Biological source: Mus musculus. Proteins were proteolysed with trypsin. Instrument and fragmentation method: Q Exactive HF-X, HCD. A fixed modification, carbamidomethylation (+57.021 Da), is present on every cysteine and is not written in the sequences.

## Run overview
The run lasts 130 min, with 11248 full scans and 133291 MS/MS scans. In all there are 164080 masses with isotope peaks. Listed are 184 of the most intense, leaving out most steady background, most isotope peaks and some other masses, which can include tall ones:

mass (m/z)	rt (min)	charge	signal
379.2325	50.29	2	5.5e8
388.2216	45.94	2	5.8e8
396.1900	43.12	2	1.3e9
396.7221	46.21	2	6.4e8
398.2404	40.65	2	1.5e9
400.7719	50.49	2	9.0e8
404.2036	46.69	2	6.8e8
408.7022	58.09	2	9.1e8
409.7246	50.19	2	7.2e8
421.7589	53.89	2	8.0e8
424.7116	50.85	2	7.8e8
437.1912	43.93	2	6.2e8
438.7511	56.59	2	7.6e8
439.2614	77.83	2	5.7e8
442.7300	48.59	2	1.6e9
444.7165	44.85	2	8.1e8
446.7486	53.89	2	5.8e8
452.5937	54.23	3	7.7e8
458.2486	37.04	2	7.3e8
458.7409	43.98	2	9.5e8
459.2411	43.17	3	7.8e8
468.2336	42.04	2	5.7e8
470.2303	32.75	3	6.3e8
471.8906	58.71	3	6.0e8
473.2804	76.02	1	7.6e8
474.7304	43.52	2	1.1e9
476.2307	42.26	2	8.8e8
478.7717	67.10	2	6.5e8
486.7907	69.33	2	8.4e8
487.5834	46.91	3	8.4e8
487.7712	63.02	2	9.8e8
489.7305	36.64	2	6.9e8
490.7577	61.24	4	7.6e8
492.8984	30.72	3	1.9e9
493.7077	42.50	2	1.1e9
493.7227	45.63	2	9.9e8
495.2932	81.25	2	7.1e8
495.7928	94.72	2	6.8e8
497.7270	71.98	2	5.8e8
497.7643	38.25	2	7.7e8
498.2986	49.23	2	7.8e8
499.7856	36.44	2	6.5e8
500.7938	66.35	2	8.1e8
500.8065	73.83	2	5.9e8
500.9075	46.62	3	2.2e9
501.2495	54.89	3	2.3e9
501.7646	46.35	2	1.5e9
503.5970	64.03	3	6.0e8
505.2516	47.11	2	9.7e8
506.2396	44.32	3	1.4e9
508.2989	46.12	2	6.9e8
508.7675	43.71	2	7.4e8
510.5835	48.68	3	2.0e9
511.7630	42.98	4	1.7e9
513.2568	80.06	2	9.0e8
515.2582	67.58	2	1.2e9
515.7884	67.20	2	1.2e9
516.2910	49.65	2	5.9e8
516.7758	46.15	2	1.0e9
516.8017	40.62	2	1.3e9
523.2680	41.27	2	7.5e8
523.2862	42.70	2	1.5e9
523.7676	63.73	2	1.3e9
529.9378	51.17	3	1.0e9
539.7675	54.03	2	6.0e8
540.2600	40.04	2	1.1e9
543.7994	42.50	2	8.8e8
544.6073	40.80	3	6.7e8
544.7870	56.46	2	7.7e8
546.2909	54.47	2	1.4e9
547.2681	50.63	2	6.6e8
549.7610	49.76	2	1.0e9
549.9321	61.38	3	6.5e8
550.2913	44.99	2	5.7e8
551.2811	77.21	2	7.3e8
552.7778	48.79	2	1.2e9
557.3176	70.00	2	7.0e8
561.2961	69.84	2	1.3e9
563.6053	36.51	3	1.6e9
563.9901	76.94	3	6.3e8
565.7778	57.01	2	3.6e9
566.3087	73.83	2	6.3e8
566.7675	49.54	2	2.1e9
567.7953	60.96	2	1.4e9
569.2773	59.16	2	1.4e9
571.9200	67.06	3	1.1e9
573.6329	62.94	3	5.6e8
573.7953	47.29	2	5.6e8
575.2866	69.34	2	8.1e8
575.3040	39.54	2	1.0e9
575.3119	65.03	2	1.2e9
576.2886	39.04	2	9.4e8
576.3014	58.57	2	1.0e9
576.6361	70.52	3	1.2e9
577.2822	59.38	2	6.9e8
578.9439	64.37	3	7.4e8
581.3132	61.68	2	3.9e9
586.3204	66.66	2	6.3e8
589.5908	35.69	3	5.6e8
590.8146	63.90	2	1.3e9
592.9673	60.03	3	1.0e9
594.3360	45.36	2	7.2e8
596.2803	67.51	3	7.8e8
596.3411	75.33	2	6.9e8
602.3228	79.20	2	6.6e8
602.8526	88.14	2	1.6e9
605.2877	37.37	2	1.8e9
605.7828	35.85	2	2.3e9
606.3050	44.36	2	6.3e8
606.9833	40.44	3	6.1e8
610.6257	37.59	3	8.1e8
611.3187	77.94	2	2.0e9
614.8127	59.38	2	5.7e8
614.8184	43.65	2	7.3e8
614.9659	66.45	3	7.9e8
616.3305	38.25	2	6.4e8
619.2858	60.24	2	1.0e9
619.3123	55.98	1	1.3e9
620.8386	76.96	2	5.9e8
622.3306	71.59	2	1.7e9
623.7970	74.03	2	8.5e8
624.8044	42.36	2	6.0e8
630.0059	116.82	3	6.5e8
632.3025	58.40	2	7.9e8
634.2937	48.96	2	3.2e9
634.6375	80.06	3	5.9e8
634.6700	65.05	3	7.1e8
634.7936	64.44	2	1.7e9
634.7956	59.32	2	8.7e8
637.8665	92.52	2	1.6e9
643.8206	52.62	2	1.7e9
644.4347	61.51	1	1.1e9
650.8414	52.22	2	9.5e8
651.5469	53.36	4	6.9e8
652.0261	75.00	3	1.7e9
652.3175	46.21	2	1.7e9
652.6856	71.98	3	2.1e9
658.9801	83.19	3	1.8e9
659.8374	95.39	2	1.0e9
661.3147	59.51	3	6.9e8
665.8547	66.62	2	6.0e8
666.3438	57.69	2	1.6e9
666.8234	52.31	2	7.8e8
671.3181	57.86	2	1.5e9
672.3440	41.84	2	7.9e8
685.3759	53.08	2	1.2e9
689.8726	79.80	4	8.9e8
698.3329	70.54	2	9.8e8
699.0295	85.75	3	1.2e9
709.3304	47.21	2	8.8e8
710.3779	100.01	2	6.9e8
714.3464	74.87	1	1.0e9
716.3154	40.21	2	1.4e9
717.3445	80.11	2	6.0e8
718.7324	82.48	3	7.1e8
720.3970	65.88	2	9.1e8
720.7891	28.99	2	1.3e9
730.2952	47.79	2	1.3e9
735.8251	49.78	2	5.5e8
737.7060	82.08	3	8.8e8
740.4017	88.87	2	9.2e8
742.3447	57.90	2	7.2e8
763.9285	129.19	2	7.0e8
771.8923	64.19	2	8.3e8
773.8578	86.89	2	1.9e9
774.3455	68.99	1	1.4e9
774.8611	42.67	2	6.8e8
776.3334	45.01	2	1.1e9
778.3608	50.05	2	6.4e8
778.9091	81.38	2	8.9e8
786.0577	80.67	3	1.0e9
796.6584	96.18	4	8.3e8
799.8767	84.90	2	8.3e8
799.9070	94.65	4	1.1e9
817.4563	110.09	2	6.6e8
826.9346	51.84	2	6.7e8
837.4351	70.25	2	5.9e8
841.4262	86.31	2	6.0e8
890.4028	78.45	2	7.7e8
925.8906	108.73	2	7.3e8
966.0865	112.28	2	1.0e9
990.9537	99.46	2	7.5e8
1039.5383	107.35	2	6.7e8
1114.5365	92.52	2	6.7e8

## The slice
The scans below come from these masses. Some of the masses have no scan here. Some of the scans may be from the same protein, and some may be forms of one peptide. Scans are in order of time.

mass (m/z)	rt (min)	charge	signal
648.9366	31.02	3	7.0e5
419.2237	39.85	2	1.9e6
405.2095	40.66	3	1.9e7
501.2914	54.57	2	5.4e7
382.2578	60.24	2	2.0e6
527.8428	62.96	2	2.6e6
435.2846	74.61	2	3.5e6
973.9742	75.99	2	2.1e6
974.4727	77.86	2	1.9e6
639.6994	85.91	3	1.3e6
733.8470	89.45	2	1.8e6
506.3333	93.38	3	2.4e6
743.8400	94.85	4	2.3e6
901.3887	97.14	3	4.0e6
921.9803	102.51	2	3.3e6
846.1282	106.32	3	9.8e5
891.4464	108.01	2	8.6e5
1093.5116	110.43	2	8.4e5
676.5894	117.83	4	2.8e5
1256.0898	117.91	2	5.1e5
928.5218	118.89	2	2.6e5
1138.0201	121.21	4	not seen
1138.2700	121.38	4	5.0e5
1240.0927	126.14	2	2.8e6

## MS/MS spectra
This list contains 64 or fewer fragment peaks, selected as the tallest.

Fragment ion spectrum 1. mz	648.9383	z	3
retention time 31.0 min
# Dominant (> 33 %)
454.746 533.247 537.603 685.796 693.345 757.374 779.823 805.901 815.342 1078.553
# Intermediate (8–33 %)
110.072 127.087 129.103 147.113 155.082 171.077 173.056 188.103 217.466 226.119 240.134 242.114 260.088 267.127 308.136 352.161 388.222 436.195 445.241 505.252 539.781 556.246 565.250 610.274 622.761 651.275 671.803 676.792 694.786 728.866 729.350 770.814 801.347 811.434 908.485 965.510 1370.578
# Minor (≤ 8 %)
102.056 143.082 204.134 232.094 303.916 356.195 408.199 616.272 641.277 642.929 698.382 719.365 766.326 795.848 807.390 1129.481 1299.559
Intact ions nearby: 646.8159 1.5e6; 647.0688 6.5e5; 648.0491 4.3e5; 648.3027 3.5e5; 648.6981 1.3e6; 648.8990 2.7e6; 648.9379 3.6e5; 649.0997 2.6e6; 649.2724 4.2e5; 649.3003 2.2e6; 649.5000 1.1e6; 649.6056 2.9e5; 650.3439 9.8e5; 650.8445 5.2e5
Sequence: no confident match

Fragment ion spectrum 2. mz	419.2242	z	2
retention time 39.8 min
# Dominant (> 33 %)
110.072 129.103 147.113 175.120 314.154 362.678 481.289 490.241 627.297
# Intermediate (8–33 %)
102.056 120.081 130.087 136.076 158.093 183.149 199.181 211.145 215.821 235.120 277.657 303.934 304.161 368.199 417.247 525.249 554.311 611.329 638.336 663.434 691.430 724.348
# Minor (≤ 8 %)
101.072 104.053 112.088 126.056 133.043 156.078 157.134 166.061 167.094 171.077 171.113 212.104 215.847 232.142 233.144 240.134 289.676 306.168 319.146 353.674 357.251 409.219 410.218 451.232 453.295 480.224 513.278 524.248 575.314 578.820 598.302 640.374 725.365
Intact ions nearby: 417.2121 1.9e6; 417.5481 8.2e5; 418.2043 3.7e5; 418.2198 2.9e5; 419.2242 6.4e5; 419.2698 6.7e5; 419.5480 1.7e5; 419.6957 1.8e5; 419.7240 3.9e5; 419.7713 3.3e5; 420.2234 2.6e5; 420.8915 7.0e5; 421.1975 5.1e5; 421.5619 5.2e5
Sequence: IPHPSMR
Probability: 0.85
Assigned peaks: immonium M = 104.053, immonium H = 110.072, immonium R-NH3 = 112.088, y1-NH3 = 158.093, y1 = 175.120, a2 = 183.149, b2 = 211.145, internal PH = 235.120, y5++ = 314.154, y6-H2O++ = 353.674, y6++ = 362.678, precursor-H2O++ = 410.218, y4 = 490.241, y5 = 627.297, y6 = 724.348

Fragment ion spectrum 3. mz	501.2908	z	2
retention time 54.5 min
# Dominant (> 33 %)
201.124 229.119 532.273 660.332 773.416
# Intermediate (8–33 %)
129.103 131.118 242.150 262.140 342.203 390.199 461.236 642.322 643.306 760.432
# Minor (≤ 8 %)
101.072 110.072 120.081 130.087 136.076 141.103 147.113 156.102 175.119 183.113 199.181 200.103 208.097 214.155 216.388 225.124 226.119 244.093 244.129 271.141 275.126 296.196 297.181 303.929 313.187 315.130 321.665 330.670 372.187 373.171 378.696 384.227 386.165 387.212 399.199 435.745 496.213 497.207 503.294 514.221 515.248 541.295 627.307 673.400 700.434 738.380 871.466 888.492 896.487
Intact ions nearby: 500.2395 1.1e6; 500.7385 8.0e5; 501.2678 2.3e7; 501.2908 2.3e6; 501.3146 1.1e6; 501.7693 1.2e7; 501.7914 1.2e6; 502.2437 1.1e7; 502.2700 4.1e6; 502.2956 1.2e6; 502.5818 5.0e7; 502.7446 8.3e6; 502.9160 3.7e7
Sequence: IQSGLGALSR
Probability: 0.90
Assigned peaks: immonium Q = 101.072, y1 = 175.119, a2 = 214.155, b2-NH3 = 225.124, b2 = 242.150, y9-H2O++ = 435.745, y5 = 503.294, y7 = 673.400, y8 = 760.432, y9-NH3 = 871.466, y9 = 888.492
Apparently also in the isolation window: DLLQAAQDK [z=2] - y1 = 147.113, b2 = 229.119, y2 = 262.140, b3 = 342.203, y3 = 390.199, y4 = 461.236, y5 = 532.273, b5 = 541.295, y6 = 660.332, y7 = 773.416

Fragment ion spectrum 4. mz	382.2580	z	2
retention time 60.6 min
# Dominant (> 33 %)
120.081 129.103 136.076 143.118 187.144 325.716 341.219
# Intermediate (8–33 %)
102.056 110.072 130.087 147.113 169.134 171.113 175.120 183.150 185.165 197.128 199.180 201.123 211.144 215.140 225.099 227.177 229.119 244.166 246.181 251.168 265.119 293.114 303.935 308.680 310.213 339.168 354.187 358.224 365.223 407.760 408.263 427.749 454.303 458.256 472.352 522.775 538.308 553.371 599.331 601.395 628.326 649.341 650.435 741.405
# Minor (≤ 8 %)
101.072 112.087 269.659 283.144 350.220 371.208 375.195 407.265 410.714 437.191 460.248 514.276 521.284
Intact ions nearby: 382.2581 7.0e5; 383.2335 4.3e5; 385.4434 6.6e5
Sequence: LPVLPPK
Probability: 0.99
Assigned peaks: y1-H2O = 129.103, y1-NH3 = 130.087, y1 = 147.113, a2 = 183.150, b2 = 211.144, y2 = 244.166, b3 = 310.213, y6++ = 325.716, y3 = 341.219, internal PVLP = 407.265, y4 = 454.303, y5 = 553.371

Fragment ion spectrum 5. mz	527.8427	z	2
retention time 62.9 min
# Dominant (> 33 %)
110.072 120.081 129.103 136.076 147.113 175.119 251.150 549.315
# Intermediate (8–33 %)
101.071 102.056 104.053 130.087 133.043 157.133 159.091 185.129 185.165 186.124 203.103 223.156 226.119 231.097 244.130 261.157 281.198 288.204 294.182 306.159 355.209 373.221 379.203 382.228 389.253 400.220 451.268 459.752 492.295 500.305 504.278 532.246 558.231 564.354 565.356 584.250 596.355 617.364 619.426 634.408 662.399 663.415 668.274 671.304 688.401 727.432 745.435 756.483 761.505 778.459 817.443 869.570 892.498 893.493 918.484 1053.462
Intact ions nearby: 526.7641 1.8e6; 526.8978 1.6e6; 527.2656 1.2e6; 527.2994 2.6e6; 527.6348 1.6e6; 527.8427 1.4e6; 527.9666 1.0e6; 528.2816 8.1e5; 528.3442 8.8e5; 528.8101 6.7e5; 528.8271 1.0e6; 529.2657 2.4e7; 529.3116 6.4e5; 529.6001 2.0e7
Sequence: GKLHVLLFK
Probability: 0.99
Assigned peaks: immonium H = 110.072, immonium F = 120.081, y1-H2O = 129.103, y1-NH3 = 130.087, y1 = 147.113, b2 = 186.124, b3-H2O = 281.198, y2 = 294.182, y5 = 619.426, y6 = 756.483, b7 = 761.505, y7 = 869.570
Apparently also in the isolation window: HLAGLGLTEAIDKNK [z=3] - b2 = 251.150, y2 = 261.157, y3 = 389.253, b5 = 492.295, y4 = 504.278, b6 = 549.315, y5 = 617.364, b7 = 662.399, y6 = 688.401, y7 = 817.443

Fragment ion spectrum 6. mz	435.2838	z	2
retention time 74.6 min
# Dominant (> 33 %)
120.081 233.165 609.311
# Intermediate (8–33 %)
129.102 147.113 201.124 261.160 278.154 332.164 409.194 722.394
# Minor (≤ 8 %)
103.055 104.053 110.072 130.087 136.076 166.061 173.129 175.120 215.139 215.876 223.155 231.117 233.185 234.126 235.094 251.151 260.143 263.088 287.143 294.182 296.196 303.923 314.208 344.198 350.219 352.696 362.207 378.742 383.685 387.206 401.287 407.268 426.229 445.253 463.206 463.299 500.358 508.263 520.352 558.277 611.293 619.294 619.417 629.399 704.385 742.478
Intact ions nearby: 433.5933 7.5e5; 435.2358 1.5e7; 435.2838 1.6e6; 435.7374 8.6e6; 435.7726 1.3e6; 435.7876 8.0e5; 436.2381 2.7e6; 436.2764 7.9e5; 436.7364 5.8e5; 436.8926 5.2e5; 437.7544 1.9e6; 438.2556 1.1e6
Relative to scan 5, the neutral mass is about 185.12 Da lighter. Shared peaks include scan 5's y1, y2 and y5.
Sequence: LHVLLFK
Probability: 0.99
Assigned peaks: immonium H = 110.072, immonium F = 120.081, y1-H2O = 129.102, y1-NH3 = 130.087, y1 = 147.113, a2 = 223.155, b2 = 251.151, y2 = 294.182, b3 = 350.219, y6++ = 378.742, y3 = 407.268, b4 = 463.299, y4 = 520.352, y5 = 619.417

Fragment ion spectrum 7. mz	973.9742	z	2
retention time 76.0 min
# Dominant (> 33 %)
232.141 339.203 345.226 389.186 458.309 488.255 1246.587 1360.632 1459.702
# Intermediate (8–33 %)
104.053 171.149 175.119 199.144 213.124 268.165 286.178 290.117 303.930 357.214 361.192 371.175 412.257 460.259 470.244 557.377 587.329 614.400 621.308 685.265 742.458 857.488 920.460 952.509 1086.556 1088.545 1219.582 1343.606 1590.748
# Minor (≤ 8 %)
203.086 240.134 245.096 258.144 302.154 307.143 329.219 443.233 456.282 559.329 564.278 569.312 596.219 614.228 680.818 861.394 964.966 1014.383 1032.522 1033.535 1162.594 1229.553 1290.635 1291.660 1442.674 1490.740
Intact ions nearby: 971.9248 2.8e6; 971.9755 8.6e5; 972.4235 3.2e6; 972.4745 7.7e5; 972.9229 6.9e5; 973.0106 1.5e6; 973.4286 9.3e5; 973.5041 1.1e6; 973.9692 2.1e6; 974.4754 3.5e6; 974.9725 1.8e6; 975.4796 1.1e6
Sequence: VVSAMVNCNDDQGVLLGR
Probability: 0.99
Assigned peaks: immonium M = 104.053, a2 = 171.149, y1 = 175.119, b2 = 199.144, internal AM = 203.086, y2 = 232.141, internal VSA-H2O = 240.134, internal VSA = 258.144, b3-H2O = 268.165, b3 = 286.178, internal SAM = 290.117, internal AMV = 302.154, a4 = 329.219, b4-H2O = 339.203, y3 = 345.226, b4 = 357.214, internal VSAM = 389.186, y4 = 458.309, a5 = 460.259, b5-H2O = 470.244, b5 = 488.255, y5 = 557.377, a6 = 559.329, b6-H2O = 569.312, b6 = 587.329, y6 = 614.400, y12++ = 680.818, y7 = 742.458, y8 = 857.488, b8 = 861.394, precursor-H2O++ = 964.966, y10 = 1086.556, y11-NH3 = 1229.553, y11 = 1246.587, y12-NH3 = 1343.606, y12 = 1360.632, y13-NH3 = 1442.674, y13 = 1459.702, y14 = 1590.748

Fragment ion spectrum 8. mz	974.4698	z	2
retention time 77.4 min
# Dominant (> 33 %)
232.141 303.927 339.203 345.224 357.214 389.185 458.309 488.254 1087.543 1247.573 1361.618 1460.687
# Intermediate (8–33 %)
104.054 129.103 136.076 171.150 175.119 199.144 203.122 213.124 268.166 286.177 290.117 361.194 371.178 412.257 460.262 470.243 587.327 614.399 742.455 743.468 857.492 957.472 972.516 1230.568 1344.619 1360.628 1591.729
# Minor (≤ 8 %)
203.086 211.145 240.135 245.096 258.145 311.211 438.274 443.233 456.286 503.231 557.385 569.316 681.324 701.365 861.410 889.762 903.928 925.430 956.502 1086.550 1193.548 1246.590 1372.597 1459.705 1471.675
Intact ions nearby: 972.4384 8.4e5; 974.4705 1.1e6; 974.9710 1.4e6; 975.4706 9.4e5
Relative to scan 7, the neutral mass is about 0.99 Da heavier. Recurring here: scan 7's y1, y2, y3, y4, y5, y6, y7 and y8. Moved by the same mass: that scan's y10 to 1087.543, y11 to 1247.573, y12 to 1361.618, y13 to 1460.687, y14 to 1591.729.
Sequence: VVSAMVNCN[Deamidated]DDQGVLLGR
Probability: 0.99
Assigned peaks: immonium M = 104.054, a2 = 171.150, y1 = 175.119, b2 = 199.144, internal AM = 203.086, y2 = 232.141, internal VSA-H2O = 240.135, internal VSA = 258.145, b3-H2O = 268.166, b3 = 286.177, internal SAM = 290.117, b4-H2O = 339.203, y3 = 345.224, b4 = 357.214, internal VSAM = 389.185, y4 = 458.309, a5 = 460.262, b5-H2O = 470.243, b5 = 488.254, y5 = 557.385, b6-H2O = 569.316, b6 = 587.327, y6 = 614.399, b7 = 701.365, y7 = 742.455, y8 = 857.492, b8 = 861.410, y9 = 972.516, y10 = 1087.543, y11 = 1247.573, y12 = 1361.618, y13 = 1460.687, y14 = 1591.729

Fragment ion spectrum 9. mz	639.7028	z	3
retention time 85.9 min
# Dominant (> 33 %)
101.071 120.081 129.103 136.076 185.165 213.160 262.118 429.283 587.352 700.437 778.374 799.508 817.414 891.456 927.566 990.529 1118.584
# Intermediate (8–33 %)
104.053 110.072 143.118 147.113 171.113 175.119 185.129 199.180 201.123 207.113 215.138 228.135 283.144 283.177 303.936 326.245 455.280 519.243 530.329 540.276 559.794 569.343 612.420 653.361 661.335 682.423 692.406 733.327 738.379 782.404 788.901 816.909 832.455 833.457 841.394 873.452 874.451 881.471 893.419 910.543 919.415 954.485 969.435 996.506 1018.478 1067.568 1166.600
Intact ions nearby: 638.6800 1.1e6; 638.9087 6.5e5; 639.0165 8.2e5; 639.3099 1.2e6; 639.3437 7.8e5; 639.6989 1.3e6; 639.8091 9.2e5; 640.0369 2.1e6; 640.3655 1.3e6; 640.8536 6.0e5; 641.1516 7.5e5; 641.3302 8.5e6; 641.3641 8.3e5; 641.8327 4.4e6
Sequence: KYNSLGDLVQVLGTPGKK
Probability: 0.90
Assigned peaks: immonium Q = 101.071, y1-H2O = 129.103, immonium Y = 136.076, internal LG-CO = 143.118, y1 = 147.113, internal LG = 171.113, internal LV-CO = 185.165, internal SL = 201.123, internal LV = 213.160, internal VQ = 228.135, internal PGK = 283.177, y4 = 429.283, y9-H2O++ = 455.280, y5 = 530.329, b10++ = 559.794, y6-H2O = 569.343, y6 = 587.352, y7-H2O = 682.423, y7 = 700.437, b7 = 778.374, y8 = 799.508, b8-H2O = 873.452, b8 = 891.456, y9-NH3 = 910.543, y9 = 927.566, b9 = 990.529, b10 = 1118.584

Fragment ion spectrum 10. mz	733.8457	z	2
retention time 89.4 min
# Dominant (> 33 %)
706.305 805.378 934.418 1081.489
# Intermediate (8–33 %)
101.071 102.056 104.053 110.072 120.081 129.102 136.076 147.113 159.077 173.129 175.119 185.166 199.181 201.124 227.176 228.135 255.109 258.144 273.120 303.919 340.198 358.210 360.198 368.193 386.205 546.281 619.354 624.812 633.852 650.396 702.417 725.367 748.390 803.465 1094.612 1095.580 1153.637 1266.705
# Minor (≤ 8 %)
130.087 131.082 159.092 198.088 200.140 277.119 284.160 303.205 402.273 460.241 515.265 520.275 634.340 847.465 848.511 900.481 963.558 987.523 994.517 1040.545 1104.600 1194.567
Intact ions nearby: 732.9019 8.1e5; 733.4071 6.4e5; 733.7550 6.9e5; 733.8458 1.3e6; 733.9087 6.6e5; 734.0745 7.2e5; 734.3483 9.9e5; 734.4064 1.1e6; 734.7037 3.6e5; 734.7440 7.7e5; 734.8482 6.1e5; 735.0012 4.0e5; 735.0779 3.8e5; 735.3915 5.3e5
Sequence: GTGGIFEVCWNAR
Probability: 0.99
Assigned peaks: immonium E = 102.056, immonium F = 120.081, a2 = 131.082, b2 = 159.077, immonium W = 159.092, y1 = 175.119, b3-H2O = 198.088, internal GGI = 228.135, b4-H2O = 255.109, b4 = 273.120, internal FE = 277.119, a5 = 358.210, y3 = 360.198, b5-H2O = 368.193, b5 = 386.205, b6-H2O = 515.265, y4 = 546.281, y5 = 706.305, y6 = 805.378, y7 = 934.418, y8 = 1081.489, y9 = 1194.567

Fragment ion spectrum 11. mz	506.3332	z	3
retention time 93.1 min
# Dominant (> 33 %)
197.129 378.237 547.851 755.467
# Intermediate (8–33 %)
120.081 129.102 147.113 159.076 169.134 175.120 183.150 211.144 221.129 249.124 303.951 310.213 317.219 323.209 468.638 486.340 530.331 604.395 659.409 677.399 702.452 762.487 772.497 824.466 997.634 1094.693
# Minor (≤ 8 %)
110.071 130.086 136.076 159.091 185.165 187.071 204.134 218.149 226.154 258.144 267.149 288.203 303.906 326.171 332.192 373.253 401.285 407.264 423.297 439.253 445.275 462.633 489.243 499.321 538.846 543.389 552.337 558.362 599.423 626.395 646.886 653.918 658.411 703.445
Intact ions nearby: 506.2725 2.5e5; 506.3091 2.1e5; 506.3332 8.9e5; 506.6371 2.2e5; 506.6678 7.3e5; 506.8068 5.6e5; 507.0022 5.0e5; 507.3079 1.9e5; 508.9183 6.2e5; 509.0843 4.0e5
Against scan 4, this peptide measures about 753.48 Da heavier. Recurring here: that scan's b2, b3 and y1. Shifted by that mass, divided by the ion's charge: that scan's y2 to 997.634 (y9 here), y3 to 1094.693 (y10 here), y6++ to 702.452 (y13++ here).
Sequence: LPVLPPKLTLLNAK
Probability: 0.99
Assigned peaks: y1-H2O = 129.102, y1-NH3 = 130.086, y1 = 147.113, internal PV-CO = 169.134, a2 = 183.150, internal PV = 197.129, b2 = 211.144, y2 = 218.149, internal PK = 226.154, b3 = 310.213, internal PPK = 323.209, y3 = 332.192, b7++ = 373.253, y7-NH3++ = 378.237, internal PVLP = 407.264, b4 = 423.297, y4 = 445.275, y13+++ = 468.638, y9++ = 499.321, y10-H2O++ = 538.846, y10++ = 547.851, y5 = 558.362, y11++ = 604.395, y6 = 659.409, y13++ = 702.452, y7-NH3 = 755.467, y7 = 772.497, y9 = 997.634, y10 = 1094.693
Apparently also in the isolation window: SGLPDLILGK [z=2] - y2 = 204.134, b3 = 258.144, y3 = 317.219, y5 = 543.389, y6 = 658.411

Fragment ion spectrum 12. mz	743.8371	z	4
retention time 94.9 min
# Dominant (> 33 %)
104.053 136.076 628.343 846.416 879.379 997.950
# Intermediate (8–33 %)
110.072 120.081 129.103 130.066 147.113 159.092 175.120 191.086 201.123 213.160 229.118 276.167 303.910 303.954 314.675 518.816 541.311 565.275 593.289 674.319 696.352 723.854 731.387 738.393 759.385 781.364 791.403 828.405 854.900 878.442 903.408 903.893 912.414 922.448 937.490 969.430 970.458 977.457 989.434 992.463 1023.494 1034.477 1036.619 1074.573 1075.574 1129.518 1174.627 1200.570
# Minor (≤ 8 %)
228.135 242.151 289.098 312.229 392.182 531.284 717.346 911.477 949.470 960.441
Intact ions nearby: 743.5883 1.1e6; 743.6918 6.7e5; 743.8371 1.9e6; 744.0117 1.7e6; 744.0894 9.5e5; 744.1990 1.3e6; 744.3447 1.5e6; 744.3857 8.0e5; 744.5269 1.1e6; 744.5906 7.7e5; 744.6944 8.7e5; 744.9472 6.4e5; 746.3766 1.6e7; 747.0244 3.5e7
Sequence: IRVGDSMSMGNDFDVFAHIGNDTSETR with an M+1 precursor
Probability: 0.95
Assigned peaks: immonium M = 104.053, immonium H = 110.072, immonium F = 120.081, y1 = 175.120, y2 = 276.167, b6++ = 314.675, b5 = 541.311, y5 = 593.289, b6 = 628.343, y12++ = 674.319, y13++ = 723.854, a7 = 731.387, b7 = 759.385, y14++ = 781.364, b8-H2O = 828.405, b8 = 846.416, y15++ = 854.900, y8 = 879.379, y16-H2O++ = 903.408, y16-NH3++ = 903.893, y16++ = 912.414, b9-NH3 = 960.441, y17++ = 969.430, b9 = 977.457, y18-NH3++ = 989.434, y9 = 992.463, y18++ = 997.950, b10 = 1034.477, y10 = 1129.518, y11 = 1200.570

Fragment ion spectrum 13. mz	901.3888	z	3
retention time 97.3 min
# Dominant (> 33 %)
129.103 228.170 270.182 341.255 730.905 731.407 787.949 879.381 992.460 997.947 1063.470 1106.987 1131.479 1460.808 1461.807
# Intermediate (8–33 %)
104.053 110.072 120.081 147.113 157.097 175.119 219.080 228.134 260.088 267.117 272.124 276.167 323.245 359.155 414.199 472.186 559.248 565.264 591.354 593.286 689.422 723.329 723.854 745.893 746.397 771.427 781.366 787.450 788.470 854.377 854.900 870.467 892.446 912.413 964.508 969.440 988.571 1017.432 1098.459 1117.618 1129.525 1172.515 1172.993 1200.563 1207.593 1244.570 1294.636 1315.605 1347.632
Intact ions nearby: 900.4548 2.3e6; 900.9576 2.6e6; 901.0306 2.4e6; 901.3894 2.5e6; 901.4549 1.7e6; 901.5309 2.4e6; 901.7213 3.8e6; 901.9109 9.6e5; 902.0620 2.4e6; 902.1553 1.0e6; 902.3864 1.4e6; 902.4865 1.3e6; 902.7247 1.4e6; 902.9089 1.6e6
Sequence: VGDSMSMGNDFDVFAHIGNDTSETR
Probability: 0.99
Assigned peaks: immonium M = 104.053, immonium H = 110.072, immonium F = 120.081, a2 = 129.103, b2 = 157.097, y1 = 175.119, internal GDS = 260.088, b3 = 272.124, y2 = 276.167, b4 = 359.155, b5-H2O = 472.186, y10++ = 565.264, y5 = 593.286, y13++ = 723.854, y14++ = 781.366, y15++ = 854.900, y8 = 879.381, y16++ = 912.413, y17++ = 969.440, y9 = 992.460, y18++ = 997.947, y19++ = 1063.470, y20++ = 1106.987, y10 = 1129.525, y11 = 1200.563, y12 = 1347.632
Apparently also in the isolation window: LNMEAINYMAADGDFK [z=2] - y1 = 147.113, b2 = 228.134, y7 = 723.329, y8 = 854.377, y9 = 1017.432, y10 = 1131.479, y11 = 1244.570, y12 = 1315.605

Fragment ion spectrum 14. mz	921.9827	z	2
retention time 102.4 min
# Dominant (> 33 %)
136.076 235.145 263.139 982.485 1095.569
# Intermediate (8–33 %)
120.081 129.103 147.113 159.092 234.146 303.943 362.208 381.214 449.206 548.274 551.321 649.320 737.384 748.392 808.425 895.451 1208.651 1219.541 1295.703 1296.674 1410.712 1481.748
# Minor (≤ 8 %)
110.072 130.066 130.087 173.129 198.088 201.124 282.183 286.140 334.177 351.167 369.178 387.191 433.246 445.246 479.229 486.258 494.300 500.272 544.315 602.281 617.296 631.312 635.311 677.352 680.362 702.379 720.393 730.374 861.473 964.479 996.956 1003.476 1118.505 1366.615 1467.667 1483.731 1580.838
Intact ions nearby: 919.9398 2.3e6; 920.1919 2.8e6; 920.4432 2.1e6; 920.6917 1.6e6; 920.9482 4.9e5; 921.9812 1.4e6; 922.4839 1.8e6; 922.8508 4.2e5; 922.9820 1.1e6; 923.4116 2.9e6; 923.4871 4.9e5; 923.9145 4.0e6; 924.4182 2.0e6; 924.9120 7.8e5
Sequence: VYVADSLISSAGEGLFSK
Probability: 0.99
Assigned peaks: immonium F = 120.081, y1-H2O = 129.103, y1-NH3 = 130.087, immonium Y = 136.076, y1 = 147.113, internal SL-CO = 173.129, internal SL = 201.124, y2 = 234.146, a2 = 235.145, b2 = 263.139, internal VAD = 286.140, internal YVA = 334.177, b3 = 362.208, y3 = 381.214, internal ADSL = 387.191, b4 = 433.246, internal YVAD = 449.206, y4 = 494.300, b5 = 548.274, y5 = 551.321, b6-H2O = 617.296, b6 = 635.311, y6 = 680.362, a7 = 720.393, b7-H2O = 730.374, y7 = 737.384, b7 = 748.392, y8 = 808.425, b8 = 861.473, y9 = 895.451, y10-H2O = 964.479, y10 = 982.485, y11 = 1095.569, y12 = 1208.651, y14 = 1410.712, y15 = 1481.748, y16 = 1580.838

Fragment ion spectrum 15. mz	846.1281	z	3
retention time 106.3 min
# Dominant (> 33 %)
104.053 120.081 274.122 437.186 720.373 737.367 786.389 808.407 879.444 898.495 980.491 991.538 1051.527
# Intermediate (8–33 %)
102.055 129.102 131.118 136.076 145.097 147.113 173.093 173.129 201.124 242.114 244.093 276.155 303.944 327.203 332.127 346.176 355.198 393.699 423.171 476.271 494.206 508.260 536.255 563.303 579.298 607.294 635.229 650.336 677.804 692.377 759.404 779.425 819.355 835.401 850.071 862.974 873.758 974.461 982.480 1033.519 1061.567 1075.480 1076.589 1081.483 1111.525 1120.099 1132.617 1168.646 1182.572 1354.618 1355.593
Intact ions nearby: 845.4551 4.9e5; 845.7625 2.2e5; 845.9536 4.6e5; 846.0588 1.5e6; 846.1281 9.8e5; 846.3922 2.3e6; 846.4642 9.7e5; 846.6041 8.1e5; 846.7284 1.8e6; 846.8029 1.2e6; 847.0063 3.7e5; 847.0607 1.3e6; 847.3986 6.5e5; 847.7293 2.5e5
Sequence: LSPSGIWANTSPEAQLFPVLRPR
Probability: 0.90
Assigned peaks: immonium E = 102.055, immonium F = 120.081, a2 = 173.129, b2 = 201.124, y21+++ = 779.425, y15++ = 862.974, y16++ = 898.495, y17++ = 991.538, y19++ = 1076.589, y20++ = 1120.099, y21++ = 1168.646

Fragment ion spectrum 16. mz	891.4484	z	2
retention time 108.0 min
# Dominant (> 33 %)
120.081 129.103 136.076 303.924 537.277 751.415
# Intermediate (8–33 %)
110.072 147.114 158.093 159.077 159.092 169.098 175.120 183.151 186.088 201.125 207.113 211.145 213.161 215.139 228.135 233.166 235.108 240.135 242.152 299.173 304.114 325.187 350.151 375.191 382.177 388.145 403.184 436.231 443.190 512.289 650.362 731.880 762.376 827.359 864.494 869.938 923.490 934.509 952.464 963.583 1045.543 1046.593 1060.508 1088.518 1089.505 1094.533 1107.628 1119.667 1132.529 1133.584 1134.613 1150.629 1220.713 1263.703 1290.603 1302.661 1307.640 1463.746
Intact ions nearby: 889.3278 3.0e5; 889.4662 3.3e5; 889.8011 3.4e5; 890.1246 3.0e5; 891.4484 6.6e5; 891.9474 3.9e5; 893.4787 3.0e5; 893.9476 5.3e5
Sequence: NASDMIDK[Carbamyl]LTLTFNR
Probability: 0.90
Assigned peaks: immonium F = 120.081, a2 = 158.093, y1 = 175.120, b2 = 186.088, b4 = 388.145, y3 = 436.231, y4 = 537.277, y5 = 650.362, y6 = 751.415, y7 = 864.494, b10 = 1132.529, y9-NH3 = 1133.584, y9 = 1150.629, y10 = 1263.703

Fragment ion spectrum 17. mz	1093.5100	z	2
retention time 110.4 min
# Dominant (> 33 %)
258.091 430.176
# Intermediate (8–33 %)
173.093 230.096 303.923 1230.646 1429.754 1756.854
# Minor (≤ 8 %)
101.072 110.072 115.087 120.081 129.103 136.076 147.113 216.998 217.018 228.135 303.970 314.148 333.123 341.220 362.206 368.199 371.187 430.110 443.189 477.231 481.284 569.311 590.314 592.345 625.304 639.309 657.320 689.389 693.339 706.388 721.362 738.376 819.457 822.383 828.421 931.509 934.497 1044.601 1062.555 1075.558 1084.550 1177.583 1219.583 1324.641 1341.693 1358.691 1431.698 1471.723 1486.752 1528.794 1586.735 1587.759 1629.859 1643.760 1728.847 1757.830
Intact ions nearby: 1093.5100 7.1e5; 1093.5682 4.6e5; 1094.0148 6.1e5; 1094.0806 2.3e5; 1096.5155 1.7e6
Sequence: VELLHNIDQDFFDGLPCPG
Probability: 0.99
Assigned peaks: immonium Q = 101.072, immonium H = 110.072, immonium F = 120.081, y2 = 173.093, y3 = 333.123, y4 = 430.176, b5 = 592.345, b6 = 706.388, b14++ = 822.383, b8 = 934.497, b9 = 1062.555, b10 = 1177.583, b11 = 1324.641, b12 = 1471.723, b13 = 1586.735, b14 = 1643.760, a15 = 1728.847, b15 = 1756.854

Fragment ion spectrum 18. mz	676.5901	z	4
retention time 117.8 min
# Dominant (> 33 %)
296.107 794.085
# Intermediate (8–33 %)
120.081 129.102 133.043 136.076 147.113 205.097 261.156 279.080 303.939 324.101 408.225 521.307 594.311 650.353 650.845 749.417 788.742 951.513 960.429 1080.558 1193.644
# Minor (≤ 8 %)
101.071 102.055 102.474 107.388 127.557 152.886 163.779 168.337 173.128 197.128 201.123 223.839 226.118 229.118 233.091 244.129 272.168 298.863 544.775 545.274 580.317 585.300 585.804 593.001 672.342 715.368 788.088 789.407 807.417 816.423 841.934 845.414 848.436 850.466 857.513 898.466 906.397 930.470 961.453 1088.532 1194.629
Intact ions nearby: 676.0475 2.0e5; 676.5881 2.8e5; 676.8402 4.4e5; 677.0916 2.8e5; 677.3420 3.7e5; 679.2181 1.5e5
Sequence: CYPDRVDYVDKVLETTVEIFNK
Probability: 0.99
Assigned peaks: immonium E = 102.055, immonium F = 120.081, y1-H2O = 129.102, a1 = 133.043, immonium Y = 136.076, y1 = 147.113, internal TV-CO = 173.128, internal TV = 201.123, internal VE = 229.118, y2-NH3 = 244.129, y2 = 261.156, a2 = 296.107, b2 = 324.101, y3 = 408.225, y4 = 521.307, y5 = 650.353, y6 = 749.417, y20+++ = 794.085, y21+++ = 848.436, y7 = 850.466, y8 = 951.513, y9 = 1080.558, y10 = 1193.644

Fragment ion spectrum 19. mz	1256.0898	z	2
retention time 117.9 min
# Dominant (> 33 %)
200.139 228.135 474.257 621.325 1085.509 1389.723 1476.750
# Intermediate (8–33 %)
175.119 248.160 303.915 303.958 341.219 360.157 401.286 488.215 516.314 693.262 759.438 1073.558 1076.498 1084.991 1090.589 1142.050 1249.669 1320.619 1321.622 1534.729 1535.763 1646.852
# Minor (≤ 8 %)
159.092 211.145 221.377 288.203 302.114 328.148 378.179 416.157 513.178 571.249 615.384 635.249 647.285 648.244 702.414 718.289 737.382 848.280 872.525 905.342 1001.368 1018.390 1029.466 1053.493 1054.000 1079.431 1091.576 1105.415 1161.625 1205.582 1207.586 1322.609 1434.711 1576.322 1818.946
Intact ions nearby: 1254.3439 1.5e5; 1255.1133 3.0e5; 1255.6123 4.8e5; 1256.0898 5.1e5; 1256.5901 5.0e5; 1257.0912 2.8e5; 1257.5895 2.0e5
Sequence: WDNNYGDGISPMAW[Dioxidation]IGSVDILR
Probability: 0.90
Assigned peaks: immonium W = 159.092, y1 = 175.119, y2 = 288.203, b2 = 302.114, y3 = 401.286, b3 = 416.157, b4-NH3 = 513.178, y4 = 516.314, y5 = 615.384, b5 = 693.262, y6 = 702.414, y7 = 759.438, b7-NH3 = 848.280, y8 = 872.525, b9-NH3 = 1018.390, y9-NH3 = 1073.558, y9 = 1090.589, b10-NH3 = 1105.415, y10 = 1161.625, y12 = 1389.723, y13 = 1476.750, y15 = 1646.852

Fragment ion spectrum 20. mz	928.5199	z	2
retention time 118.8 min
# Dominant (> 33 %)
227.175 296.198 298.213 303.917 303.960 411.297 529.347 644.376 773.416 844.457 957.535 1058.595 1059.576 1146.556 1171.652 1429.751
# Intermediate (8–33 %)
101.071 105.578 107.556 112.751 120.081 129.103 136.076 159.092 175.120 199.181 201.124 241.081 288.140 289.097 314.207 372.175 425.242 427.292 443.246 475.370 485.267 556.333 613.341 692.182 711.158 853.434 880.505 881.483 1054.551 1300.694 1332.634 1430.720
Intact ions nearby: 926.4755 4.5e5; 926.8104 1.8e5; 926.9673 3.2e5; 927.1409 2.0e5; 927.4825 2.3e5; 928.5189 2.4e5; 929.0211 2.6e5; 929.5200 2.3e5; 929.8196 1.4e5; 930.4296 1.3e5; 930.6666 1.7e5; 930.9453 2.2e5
Sequence: LSLLEELTLAEN[Deamidated]QLLR
Probability: 0.98
Assigned peaks: immonium Q = 101.071, y1 = 175.120, internal LL-CO = 199.181, b2 = 201.124, internal LL = 227.175, b3-H2O = 296.198, b3 = 314.207, internal LEE = 372.175, b4 = 427.292, y4 = 529.347, b5 = 556.333, y5 = 644.376, y6 = 773.416, y7 = 844.457, b8-H2O = 881.483, y8 = 957.535, y9 = 1058.595, y10 = 1171.652, y11 = 1300.694, y12 = 1429.751

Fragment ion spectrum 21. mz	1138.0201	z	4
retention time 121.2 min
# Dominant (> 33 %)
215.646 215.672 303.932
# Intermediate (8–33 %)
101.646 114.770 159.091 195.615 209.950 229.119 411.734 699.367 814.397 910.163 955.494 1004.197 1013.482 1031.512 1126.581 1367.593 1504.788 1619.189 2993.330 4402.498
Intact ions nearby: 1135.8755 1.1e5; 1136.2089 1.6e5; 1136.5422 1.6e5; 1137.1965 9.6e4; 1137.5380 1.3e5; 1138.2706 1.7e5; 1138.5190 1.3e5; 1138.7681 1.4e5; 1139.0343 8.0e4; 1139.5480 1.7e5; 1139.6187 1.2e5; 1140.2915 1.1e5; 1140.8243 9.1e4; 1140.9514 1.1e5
Sequence: SEMIWNFHCWVESWMTRPDLQPGYEGWQAIDPTPQEK
Probability: 0.60
Assigned peaks: immonium W = 159.091, y6 = 699.367, y7 = 814.397, y10 = 1126.581, b21++ = 1367.593, b26++ = 1619.189

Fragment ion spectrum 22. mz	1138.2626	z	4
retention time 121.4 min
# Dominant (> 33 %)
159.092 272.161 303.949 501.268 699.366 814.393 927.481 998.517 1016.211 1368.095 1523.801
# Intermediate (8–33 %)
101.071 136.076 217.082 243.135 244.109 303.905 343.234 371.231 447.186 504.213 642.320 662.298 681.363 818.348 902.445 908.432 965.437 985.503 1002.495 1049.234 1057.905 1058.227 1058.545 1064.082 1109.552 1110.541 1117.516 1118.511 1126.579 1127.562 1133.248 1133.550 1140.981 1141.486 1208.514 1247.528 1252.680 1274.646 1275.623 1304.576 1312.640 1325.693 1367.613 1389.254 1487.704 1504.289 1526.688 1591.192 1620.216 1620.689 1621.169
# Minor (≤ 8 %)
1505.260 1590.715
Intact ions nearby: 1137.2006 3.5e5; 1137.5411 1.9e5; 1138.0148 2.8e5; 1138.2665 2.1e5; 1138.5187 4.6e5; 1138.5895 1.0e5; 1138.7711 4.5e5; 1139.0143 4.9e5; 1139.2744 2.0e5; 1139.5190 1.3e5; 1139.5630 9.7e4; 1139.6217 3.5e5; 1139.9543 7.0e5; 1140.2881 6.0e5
Sequence: SEMIWN[Deamidated]FHCWVESWMTRPDLQPGYEGWQAIDPTPQEK
Probability: 0.75
Assigned peaks: immonium Q = 101.071, immonium Y = 136.076, immonium W = 159.092, b2 = 217.082, internal GW = 244.109, internal PGYE = 447.186, y4 = 501.268, internal PGYEG = 504.213, y6-H2O = 681.363, y6 = 699.366, y7 = 814.393, y16++ = 908.432, y8 = 927.481, y9 = 998.517, y10-NH3 = 1109.552, y10 = 1126.579, b17++ = 1141.486, b29+++ = 1208.514, b19++ = 1247.528, y11 = 1312.640, b21++ = 1368.095, b24++ = 1526.688, b25++ = 1591.192

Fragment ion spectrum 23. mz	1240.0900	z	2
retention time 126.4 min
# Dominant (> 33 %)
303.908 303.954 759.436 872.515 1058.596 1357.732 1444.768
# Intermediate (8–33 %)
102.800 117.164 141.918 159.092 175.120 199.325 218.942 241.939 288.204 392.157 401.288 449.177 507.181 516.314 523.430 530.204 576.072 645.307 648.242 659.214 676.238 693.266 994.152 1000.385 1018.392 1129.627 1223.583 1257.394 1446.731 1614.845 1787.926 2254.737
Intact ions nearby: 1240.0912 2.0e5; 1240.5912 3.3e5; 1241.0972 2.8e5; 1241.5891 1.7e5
Against scan 19, this peptide measures about 32.00 Da lighter. Recurring here: scan 19's b5, y1, y2, y3, y4, y7 and y8. Shifted by that mass: that scan's y9 to 1058.596, y10 to 1129.627, y12 to 1357.732, y13 to 1444.768.
Sequence: WDNNYGDGISPMAWIGSVDILR
Probability: 0.99
Assigned peaks: immonium W = 159.092, y1 = 175.120, y2 = 288.204, internal NNY = 392.157, y3 = 401.288, internal NNYG = 449.177, internal DNNY = 507.181, y4 = 516.314, b4 = 530.204, b5-NH3 = 676.238, b5 = 693.266, y7 = 759.436, y8 = 872.515, b9-NH3 = 1018.392, y9 = 1058.596, y10 = 1129.627, y12 = 1357.732, y13 = 1444.768

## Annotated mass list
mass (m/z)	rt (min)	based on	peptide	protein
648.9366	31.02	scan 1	not assigned	-
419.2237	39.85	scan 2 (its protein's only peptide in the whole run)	IPHPSMR	Runx2 (rests on one peptide)
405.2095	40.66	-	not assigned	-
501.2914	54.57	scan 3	IQSGLGALSR	Cavin3
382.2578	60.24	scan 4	LPVLPPK	Ogn
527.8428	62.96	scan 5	GKLHVLLFK	Cavin3
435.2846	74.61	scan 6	LHVLLFK	Cavin3
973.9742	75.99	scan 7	VVSAMVNCNDDQGVLLGR	Tgm2
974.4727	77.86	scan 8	VVSAMVNCN[Deamidated]DDQGVLLGR	Tgm2
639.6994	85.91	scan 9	KYNSLGDLVQVLGTPGKK	Nhlrc3
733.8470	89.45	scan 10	GTGGIFEVCWNAR	Tbl1x
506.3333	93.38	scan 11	LPVLPPKLTLLNAK	Ogn
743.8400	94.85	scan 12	IRVGDSMSMGNDFDVFAHIGNDTSETR with an M+1 precursor	Tgm2
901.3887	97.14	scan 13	VGDSMSMGNDFDVFAHIGNDTSETR	Tgm2
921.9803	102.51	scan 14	VYVADSLISSAGEGLFSK	Setd7
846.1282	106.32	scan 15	LSPSGIWANTSPEAQLFPVLRPR	Trim26
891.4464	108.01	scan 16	NASDMIDK[Carbamyl]LTLTFNR	Atp5f1c
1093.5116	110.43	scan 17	VELLHNIDQDFFDGLPCPG	Arsb
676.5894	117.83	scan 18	CYPDRVDYVDKVLETTVEIFNK	Vps35
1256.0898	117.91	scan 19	WDNNYGDGISPMAW[Dioxidation]IGSVDILR	Tgm2
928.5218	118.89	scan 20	LSLLEELTLAEN[Deamidated]QLLR	Ogn
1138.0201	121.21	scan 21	SEMIWNFHCWVESWMTRPDLQPGYEGWQAIDPTPQEK (uncertain)	Tgm2, if the peptide is right
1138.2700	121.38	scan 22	SEMIWN[Deamidated]FHCWVESWMTRPDLQPGYEGWQAIDPTPQEK (uncertain)	Tgm2, if the peptide is right
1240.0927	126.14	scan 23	WDNNYGDGISPMAWIGSVDILR	Tgm2

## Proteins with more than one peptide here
- Scans 3, 5 and 6: 3 peptides of Caveolae-associated protein 3 (Cavin3, Q91VJ2). These scans cover residues 60-69 and 120-128 of its 260 residues.
- Scans 4, 11 and 20: 3 peptides of Mimecan (Ogn, Q62000). These scans cover residues 166-195 of its 298 residues.
- Scans 7, 8, 12, 13, 19 and 23: 4 peptides of Protein-glutamine gamma-glutamyltransferase 2 (Tgm2, P21981). These scans cover residues 223-262 and 477-503 of its 686 residues. Scans 21 and 22 may belong here too.